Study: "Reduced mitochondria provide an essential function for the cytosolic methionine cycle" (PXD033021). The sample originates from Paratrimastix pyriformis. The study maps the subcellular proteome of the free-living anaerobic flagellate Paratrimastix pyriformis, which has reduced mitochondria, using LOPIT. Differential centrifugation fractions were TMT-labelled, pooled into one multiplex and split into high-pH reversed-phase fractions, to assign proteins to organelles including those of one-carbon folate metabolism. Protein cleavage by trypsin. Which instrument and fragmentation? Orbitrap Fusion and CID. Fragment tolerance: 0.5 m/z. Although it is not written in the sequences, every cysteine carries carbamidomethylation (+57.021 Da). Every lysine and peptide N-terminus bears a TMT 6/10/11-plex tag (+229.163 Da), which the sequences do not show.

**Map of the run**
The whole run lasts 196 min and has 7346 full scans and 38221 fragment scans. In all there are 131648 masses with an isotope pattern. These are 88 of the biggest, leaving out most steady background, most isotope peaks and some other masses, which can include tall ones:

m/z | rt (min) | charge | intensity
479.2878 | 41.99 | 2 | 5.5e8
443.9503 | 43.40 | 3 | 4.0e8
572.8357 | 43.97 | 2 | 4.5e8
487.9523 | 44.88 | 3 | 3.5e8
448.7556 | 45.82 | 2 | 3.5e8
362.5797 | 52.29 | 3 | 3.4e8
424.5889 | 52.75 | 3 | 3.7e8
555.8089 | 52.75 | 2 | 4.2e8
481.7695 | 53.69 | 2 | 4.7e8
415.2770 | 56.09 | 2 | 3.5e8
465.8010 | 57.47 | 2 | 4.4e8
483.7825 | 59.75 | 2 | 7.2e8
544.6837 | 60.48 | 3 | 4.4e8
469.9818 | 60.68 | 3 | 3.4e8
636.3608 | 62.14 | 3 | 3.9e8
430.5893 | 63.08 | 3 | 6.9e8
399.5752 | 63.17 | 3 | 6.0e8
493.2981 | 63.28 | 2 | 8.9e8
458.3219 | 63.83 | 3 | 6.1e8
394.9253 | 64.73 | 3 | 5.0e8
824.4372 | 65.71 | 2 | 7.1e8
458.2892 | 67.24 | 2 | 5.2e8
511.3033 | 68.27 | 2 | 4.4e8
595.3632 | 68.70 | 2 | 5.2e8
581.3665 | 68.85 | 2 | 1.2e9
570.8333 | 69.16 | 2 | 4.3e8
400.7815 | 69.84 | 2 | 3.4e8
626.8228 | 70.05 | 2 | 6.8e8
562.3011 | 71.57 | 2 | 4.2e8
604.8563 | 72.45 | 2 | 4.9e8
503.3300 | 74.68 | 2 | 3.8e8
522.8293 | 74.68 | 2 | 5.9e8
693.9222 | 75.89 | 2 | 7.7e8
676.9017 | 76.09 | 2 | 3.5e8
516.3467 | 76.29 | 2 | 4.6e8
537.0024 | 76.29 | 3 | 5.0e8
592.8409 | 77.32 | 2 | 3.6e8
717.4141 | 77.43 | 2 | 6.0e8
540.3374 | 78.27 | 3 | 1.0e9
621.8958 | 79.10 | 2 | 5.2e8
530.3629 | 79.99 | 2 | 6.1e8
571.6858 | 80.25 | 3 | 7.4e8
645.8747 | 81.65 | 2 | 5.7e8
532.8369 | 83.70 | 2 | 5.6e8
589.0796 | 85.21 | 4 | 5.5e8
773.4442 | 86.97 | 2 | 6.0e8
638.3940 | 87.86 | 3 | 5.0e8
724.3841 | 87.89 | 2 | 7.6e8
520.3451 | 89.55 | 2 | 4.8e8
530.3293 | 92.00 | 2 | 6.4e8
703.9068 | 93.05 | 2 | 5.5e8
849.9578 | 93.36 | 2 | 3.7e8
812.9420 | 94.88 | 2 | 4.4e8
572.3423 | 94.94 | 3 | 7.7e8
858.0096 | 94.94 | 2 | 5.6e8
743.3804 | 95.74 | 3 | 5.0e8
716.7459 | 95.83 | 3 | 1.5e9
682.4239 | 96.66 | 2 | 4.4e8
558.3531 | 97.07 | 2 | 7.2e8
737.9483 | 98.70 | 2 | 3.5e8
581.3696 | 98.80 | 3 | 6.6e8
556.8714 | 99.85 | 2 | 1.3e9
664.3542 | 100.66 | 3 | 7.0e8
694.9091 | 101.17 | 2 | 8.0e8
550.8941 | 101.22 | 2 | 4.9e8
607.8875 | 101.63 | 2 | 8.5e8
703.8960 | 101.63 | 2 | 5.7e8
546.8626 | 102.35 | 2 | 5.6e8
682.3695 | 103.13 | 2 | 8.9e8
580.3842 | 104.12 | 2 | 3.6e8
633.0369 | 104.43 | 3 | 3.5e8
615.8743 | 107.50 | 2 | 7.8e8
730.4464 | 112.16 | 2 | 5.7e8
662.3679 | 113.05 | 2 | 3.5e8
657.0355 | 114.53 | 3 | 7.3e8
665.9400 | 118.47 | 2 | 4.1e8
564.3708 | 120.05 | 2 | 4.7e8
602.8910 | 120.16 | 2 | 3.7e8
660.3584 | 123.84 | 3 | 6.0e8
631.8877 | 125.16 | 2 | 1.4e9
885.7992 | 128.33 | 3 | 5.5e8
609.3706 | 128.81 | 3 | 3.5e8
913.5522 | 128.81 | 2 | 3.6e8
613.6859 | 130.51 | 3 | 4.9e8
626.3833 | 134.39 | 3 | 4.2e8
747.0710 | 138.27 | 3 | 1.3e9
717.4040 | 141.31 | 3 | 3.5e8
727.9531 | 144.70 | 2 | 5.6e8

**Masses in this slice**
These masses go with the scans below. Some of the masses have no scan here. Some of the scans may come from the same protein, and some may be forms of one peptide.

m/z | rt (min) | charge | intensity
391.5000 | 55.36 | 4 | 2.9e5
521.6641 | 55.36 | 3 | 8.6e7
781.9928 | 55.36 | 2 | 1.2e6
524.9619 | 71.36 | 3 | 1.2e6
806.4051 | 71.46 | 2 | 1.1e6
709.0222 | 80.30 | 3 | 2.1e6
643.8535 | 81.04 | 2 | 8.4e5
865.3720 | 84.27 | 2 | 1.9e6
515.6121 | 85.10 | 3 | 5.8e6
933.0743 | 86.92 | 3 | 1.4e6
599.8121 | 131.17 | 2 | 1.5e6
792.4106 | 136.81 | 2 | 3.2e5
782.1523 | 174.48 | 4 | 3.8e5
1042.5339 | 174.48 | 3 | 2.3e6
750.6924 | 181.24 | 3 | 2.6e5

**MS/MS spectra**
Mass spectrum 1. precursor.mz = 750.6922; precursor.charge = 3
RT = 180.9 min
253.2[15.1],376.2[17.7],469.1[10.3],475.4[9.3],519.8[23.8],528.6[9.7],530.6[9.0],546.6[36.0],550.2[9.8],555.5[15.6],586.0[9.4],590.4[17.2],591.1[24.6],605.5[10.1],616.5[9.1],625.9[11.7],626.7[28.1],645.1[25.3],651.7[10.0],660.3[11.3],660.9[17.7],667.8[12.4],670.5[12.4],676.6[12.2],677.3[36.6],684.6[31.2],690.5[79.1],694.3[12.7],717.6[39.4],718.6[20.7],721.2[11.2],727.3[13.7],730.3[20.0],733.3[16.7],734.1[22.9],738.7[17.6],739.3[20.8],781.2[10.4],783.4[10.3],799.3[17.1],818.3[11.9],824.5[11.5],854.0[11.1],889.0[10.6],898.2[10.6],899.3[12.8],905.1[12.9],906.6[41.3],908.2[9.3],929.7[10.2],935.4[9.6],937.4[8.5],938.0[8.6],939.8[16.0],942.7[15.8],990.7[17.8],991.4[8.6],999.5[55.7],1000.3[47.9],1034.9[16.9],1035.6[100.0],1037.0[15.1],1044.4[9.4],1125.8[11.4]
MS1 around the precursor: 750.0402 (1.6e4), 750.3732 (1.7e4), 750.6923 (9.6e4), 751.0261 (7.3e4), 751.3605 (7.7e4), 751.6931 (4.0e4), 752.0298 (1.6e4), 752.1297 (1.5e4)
Putative peptide: MIMFGGATAAATVNDMWAY
Probability correct: 0.90
Explained peaks:
253.2  y2
546.6  b9-H2O++
555.5  b9++
591.1  b10++
605.5  b3
677.3  b12++
717.6  b13-H2O++
783.4  b14++
799.3  y6
906.6  b16++
937.4  b7
990.7  b17-H2O++
999.5  y8 or b17++

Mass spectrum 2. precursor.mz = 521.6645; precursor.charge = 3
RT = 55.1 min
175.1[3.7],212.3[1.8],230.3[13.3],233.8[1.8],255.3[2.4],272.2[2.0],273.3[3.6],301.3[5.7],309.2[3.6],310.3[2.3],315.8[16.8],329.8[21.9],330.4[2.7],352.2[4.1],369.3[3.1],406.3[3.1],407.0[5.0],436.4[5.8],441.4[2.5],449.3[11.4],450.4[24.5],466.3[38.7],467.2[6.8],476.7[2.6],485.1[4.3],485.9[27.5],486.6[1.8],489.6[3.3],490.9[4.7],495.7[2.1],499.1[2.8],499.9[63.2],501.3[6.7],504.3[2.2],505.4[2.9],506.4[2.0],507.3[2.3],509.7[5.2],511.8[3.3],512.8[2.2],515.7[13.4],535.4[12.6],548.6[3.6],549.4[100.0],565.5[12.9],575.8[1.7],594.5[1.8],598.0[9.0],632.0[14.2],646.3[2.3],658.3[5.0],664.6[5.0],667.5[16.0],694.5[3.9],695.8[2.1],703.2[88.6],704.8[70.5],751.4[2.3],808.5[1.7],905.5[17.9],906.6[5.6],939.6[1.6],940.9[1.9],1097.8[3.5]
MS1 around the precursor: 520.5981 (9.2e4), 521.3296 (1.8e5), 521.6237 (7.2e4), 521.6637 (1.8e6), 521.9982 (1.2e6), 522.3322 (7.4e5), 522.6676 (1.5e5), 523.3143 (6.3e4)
Putative peptide: AKPGSVVPPPR
Probability correct: 0.99
Explained peaks:
175.1  y1
255.3  y2-NH3
272.2  y2
273.3  a1
301.3  b1
329.8  b2++
352.2  y3-NH3
369.3  y3
407.0  b4++
449.3  y4-NH3
450.4  b5++
466.3  y4
467.2  y4 isotope
499.9  b6++
515.7  p-H2O+++
549.4  b7++
565.5  y5
598.0  b8++
632.0  y10++
664.6  y6
751.4  y7
808.5  y8
905.5  y9
906.6  y9 isotope
1097.8  b7

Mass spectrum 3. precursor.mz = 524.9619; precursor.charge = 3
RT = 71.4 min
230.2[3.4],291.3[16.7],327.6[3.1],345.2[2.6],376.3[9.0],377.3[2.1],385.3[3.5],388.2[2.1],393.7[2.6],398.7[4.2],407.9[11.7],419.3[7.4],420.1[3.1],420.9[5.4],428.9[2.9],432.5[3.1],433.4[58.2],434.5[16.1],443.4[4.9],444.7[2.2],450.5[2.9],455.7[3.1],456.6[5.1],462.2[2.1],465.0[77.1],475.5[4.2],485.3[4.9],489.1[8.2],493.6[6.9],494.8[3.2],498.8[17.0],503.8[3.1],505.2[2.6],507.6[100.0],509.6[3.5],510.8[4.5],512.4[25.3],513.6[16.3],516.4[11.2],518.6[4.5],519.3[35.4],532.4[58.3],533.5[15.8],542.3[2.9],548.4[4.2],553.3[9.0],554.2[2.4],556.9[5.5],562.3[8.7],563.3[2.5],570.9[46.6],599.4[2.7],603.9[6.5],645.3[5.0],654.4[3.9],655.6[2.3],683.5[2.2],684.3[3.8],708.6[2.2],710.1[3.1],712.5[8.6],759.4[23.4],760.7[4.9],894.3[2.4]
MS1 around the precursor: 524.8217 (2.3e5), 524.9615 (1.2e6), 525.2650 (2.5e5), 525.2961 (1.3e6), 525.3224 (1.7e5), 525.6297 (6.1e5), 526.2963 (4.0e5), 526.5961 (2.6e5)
Putative peptide: WHTCNIVGK
Probability correct: 0.99
Explained peaks:
376.3  y1
377.3  y1 isotope
407.9  b4++
433.4  y2
434.5  y2 isotope
465.0  b5++
510.8  y7++
512.4  b6-H2O++
519.3  p-H2O+++
532.4  y3
533.5  y3 isotope
553.3  b2
554.2  b2 isotope
562.3  b7-NH3++ or b7-H2O++
570.9  b7++
599.4  b8++
654.4  b3
759.4  y5

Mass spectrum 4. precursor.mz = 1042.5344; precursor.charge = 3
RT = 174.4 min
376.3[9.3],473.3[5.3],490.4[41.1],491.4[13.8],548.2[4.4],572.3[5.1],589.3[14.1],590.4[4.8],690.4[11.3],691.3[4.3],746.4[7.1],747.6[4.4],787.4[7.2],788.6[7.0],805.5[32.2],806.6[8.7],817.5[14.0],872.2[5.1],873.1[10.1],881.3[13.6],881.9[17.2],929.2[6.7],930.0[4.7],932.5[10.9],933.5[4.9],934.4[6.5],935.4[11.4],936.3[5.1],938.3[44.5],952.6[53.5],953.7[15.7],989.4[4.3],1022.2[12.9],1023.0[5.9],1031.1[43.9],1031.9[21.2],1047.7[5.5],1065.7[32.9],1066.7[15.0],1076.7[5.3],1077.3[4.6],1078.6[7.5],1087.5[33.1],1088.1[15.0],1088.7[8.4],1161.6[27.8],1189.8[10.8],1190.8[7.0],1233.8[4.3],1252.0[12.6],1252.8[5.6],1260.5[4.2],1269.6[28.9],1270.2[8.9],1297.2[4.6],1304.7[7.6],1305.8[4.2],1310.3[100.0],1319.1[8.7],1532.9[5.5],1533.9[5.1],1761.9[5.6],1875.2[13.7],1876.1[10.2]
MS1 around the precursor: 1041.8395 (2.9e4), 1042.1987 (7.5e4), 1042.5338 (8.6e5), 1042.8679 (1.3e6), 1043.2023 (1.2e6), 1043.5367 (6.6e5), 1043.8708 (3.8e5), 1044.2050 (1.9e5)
Putative peptide: GGFGPTADGSLDDLNDLWLFDTVNK
Probability correct: 0.99
Explained peaks:
376.3  y1
490.4  y2
548.2  b4
589.3  y3
590.4  y3 isotope
690.4  y4
691.3  y4 isotope
746.4  b6
787.4  y5-H2O
805.5  y5
806.6  y5 isotope
817.5  b7
881.3  b16++
929.2  b17-H2O++
932.5  b8
933.5  b8 isotope
935.4  y6-NH3
936.3  y6-NH3 isotope
938.3  b17++
952.6  y6
953.7  y6 isotope
989.4  b9
1022.2  b18-H2O++
1031.1  b18++
1047.7  y7-H2O
1065.7  y7
1066.7  y7 isotope
1076.7  b10
1078.6  b19-H2O++
1087.5  b19++
1189.8  b11
1233.8  y8-H2O
1252.0  y8
1252.8  y8 isotope
1269.6  b22++
1304.7  b12
1305.8  b12 isotope
1319.1  b23++
1532.9  b14
1533.9  b14 isotope
1761.9  b16
1875.2  b17
1876.1  b17 isotope

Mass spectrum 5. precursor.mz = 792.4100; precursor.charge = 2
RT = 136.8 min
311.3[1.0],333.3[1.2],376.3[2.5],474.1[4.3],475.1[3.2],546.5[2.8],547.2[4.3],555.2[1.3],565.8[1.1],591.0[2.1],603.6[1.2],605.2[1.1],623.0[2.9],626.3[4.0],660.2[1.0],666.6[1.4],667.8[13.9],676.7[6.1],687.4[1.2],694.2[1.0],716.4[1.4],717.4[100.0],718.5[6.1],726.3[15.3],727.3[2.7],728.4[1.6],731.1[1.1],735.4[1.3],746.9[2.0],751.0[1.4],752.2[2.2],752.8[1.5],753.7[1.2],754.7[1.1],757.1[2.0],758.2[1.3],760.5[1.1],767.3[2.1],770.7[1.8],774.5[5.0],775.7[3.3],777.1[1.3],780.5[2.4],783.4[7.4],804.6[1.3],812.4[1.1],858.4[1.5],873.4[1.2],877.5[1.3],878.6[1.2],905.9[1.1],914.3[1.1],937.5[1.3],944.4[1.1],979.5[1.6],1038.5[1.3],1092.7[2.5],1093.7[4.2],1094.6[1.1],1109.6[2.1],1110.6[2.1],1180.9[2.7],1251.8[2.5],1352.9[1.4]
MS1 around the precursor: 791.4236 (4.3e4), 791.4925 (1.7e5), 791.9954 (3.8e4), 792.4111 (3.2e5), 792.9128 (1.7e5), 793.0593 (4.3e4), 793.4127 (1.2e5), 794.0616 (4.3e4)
Putative peptide: MIMFGGATAAATVN
Probability correct: 0.99
Explained peaks:
546.5  y6
1093.7  y12-NH3
1094.6  y12-NH3 isotope
1109.6  b9
1180.9  b10
1251.8  b11

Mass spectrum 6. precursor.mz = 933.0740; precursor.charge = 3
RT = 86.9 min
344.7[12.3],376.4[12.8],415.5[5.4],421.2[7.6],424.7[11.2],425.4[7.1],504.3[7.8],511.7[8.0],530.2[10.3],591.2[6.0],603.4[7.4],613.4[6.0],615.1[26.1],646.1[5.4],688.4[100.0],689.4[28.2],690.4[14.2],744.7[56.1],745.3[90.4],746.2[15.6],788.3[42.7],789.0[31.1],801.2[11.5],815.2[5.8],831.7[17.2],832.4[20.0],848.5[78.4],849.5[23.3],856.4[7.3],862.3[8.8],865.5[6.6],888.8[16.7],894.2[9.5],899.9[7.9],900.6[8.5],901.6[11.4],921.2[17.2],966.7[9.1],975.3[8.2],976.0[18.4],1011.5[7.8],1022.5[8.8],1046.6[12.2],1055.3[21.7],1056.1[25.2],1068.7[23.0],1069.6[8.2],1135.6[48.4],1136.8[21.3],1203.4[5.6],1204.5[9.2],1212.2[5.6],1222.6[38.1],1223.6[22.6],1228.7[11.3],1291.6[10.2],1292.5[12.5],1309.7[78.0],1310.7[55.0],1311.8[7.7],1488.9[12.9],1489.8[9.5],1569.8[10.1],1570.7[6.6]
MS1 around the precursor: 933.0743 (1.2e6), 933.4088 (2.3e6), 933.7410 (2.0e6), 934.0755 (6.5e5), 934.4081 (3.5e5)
Putative peptide: NADCGDCLSSPYCGYCPSQK
Probability correct: 0.99
Explained peaks:
376.4  y1
415.5  b2
504.3  y2
615.1  y8++
688.4  y4
689.4  y4 isotope
745.3  y10++
788.3  y11++
848.5  y5
849.5  y5 isotope
856.4  b13-H2O++
862.3  b6
865.5  b13++
888.8  y13++
894.2  b14++
966.7  b15-H2O++
975.3  b15++
1011.5  y6
1022.5  b7
1046.6  b16-H2O++
1068.7  y7
1069.6  y7 isotope
1135.6  b8
1136.8  b8 isotope
1204.5  b9-H2O
1222.6  b9
1223.6  b9 isotope
1228.7  y8
1291.6  b10-H2O
1309.7  b10
1310.7  b10 isotope
1488.9  y10
1489.8  y10 isotope
1569.8  b12
1570.7  b12 isotope

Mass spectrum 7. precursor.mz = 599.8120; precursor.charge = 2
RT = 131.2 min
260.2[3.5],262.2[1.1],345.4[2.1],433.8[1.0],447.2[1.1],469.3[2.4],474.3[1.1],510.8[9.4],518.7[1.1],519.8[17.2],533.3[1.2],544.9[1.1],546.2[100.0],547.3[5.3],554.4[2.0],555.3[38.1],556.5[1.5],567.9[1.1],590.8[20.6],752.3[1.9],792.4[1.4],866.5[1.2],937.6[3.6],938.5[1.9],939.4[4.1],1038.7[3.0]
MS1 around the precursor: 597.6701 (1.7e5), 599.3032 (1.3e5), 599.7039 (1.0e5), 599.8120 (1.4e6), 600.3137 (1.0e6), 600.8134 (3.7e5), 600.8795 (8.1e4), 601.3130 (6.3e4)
Putative peptide: MIMFGGATAA
Probability correct: 0.90
Explained peaks:
262.2  y3
474.3  b2
590.8  p-H2O++
866.5  b6
937.6  b7
938.5  b7 isotope
1038.7  b8

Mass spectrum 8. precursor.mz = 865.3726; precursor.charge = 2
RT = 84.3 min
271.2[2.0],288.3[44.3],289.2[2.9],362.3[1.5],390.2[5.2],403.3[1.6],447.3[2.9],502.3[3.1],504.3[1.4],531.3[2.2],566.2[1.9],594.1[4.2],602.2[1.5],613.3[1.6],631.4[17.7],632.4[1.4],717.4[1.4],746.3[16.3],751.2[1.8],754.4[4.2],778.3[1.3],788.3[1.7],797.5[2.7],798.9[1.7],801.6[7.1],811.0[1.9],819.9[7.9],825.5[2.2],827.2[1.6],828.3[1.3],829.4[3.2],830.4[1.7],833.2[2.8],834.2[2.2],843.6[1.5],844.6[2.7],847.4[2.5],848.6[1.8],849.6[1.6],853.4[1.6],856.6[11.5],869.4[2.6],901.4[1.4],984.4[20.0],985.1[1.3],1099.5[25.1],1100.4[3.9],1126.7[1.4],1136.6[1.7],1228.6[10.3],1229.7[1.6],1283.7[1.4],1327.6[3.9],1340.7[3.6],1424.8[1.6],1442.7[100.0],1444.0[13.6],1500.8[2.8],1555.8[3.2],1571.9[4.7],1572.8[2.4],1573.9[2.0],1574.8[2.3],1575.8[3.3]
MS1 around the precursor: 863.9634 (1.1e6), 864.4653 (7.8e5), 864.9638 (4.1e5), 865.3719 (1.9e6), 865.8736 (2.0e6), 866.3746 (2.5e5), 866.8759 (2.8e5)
Putative peptide: CGFCDDDEVDIR
Probability correct: 0.99
Explained peaks:
271.2  y2-NH3
288.3  y2
362.3  a1
390.2  b1
403.3  y3
447.3  b2
502.3  y4
631.4  y5
632.4  y5 isotope
746.3  y6
754.4  b4
844.6  y7-NH3
856.6  p-H2O++
869.4  b5
984.4  b6
1099.5  b7
1100.4  b7 isotope
1228.6  b8
1229.7  b8 isotope
1327.6  b9
1340.7  y11
1442.7  b10
1555.8  b11

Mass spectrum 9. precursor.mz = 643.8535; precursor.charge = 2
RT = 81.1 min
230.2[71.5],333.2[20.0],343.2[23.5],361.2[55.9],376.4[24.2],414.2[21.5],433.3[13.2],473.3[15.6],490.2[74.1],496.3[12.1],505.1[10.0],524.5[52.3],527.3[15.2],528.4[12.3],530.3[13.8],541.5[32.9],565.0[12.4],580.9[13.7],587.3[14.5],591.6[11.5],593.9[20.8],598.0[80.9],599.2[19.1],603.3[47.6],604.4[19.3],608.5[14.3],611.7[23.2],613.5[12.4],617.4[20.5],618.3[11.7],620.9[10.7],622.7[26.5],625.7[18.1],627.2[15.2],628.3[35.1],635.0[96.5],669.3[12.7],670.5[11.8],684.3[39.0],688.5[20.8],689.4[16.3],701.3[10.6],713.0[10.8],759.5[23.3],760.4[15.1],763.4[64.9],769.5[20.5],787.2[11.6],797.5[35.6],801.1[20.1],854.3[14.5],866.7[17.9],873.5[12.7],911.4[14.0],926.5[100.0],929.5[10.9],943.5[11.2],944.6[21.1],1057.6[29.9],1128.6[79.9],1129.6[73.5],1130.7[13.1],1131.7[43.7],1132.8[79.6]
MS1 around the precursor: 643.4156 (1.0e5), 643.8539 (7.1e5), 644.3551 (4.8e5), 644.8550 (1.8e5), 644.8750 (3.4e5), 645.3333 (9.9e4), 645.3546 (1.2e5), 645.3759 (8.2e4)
Putative peptide: MYCLGGK
Probability correct: 0.99
Explained peaks:
333.2  a1
361.2  b1
376.4  y1
433.3  y2
473.3  y3-NH3
490.2  y3
496.3  a2
524.5  b2
603.3  y4
604.4  y4 isotope
635.0  p-H2O++
684.3  b3
763.4  y5
797.5  b4
854.3  b5
911.4  b6
926.5  y6

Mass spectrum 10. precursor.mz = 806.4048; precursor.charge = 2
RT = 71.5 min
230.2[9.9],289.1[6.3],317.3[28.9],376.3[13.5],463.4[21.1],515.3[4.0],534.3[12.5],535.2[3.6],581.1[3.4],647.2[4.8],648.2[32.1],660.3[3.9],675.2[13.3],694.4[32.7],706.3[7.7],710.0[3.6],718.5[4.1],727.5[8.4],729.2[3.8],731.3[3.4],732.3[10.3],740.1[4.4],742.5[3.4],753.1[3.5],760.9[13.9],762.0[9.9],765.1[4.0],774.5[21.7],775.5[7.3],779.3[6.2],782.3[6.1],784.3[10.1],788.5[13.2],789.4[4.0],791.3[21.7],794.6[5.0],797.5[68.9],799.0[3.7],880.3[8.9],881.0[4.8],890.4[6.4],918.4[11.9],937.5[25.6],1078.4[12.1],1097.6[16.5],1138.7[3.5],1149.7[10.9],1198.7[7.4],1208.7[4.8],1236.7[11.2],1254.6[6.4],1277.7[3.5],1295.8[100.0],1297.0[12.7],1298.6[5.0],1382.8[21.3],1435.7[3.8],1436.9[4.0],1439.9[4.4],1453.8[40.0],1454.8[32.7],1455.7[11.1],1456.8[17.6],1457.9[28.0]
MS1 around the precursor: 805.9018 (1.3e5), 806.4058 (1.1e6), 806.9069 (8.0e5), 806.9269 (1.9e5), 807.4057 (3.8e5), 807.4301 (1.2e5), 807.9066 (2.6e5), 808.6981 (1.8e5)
Putative peptide: SPTCGWCASK
Probability correct: 0.99
Explained peaks:
289.1  a1
317.3  b1
376.3  y1
463.4  y2
515.3  b3
534.3  y3
535.2  y3 isotope
648.2  y9++
675.2  b4
694.4  y4
732.3  b5
797.5  p-H2O++
880.3  y5
890.4  a6
918.4  b6
937.5  y6
1078.4  b7
1097.6  y7
1149.7  b8
1198.7  y8
1236.7  b9
1277.7  y9-H2O
1295.8  y9
1297.0  y9 isotope

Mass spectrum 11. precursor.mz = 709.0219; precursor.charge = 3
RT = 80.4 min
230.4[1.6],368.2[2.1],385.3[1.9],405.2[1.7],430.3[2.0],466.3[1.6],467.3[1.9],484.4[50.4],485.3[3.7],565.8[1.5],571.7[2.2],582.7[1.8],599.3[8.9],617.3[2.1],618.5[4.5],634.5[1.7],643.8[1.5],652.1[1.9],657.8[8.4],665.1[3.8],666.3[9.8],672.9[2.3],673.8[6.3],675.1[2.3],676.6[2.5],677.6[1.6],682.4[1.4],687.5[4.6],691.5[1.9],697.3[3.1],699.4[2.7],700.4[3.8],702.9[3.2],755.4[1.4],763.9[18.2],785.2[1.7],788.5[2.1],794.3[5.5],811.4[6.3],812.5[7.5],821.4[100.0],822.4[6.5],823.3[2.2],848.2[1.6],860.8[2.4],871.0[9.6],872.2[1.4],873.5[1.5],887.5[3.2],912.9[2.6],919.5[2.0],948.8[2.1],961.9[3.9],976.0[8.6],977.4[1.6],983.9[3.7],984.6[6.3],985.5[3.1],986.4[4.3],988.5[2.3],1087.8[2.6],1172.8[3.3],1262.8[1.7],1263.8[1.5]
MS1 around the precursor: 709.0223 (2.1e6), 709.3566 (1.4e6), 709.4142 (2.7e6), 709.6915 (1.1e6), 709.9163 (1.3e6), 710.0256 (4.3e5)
Putative peptide: ASW(kyn)SENSYRPDDVPLR
Probability correct: 0.85
Explained peaks:
368.2  y3-NH3
484.4  y4
485.3  y4 isotope
599.3  y5
666.3  y11++
763.9  b11++
794.3  b5
811.4  y7
812.5  b12-H2O++
821.4  b12++
871.0  b13++
912.9  y15++
919.5  b14++
976.0  b15++

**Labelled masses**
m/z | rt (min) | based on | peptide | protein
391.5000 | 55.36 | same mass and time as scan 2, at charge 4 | AKPGSVVPPPR | CRE-TAG-53 protein (A0ABQ8UND7)
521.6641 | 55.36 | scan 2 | AKPGSVVPPPR | CRE-TAG-53 protein (A0ABQ8UND7)
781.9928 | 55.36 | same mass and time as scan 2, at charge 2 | AKPGSVVPPPR | CRE-TAG-53 protein (A0ABQ8UND7)
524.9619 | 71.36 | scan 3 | WHTCNIVGK | CRE-TAG-53 protein (A0ABQ8UND7)
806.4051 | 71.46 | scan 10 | SPTCGWCASK | CRE-TAG-53 protein (A0ABQ8UND7)
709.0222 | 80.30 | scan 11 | ASW(kyn)SENSYRPDDVPLR | CRE-TAG-53 protein (A0ABQ8UND7)
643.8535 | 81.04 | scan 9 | MYCLGGK | CRE-TAG-53 protein (A0ABQ8UND7)
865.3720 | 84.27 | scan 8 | CGFCDDDEVDIR | CRE-TAG-53 protein (A0ABQ8UND7)
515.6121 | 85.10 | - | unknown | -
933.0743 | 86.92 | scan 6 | NADCGDCLSSPYCGYCPSQK | CRE-TAG-53 protein (A0ABQ8UND7)
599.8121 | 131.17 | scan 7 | MIMFGGATAA | CRE-TAG-53 protein (A0ABQ8UND7)
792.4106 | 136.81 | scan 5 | MIMFGGATAAATVN | CRE-TAG-53 protein (A0ABQ8UND7)
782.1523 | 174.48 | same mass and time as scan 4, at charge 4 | GGFGPTADGSLDDLNDLWLFDTVNK | CRE-TAG-53 protein (A0ABQ8UND7)
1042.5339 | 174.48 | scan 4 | GGFGPTADGSLDDLNDLWLFDTVNK | CRE-TAG-53 protein (A0ABQ8UND7)
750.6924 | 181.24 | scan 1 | MIMFGGATAAATVNDMWAY | CRE-TAG-53 protein (A0ABQ8UND7)

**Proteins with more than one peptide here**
- Scans 1, 2, 3, 4, 5, 6, 7, 8, 9, 10 and 11: 11 peptides of CRE-TAG-53 protein (PAPYR_2922, A0ABQ8UND7). These scans cover residues 52-76, 83-93, 95-103, 106-112, 157-175, 242-257, 355-364, 451-470 and 516-527 of its 665 residues.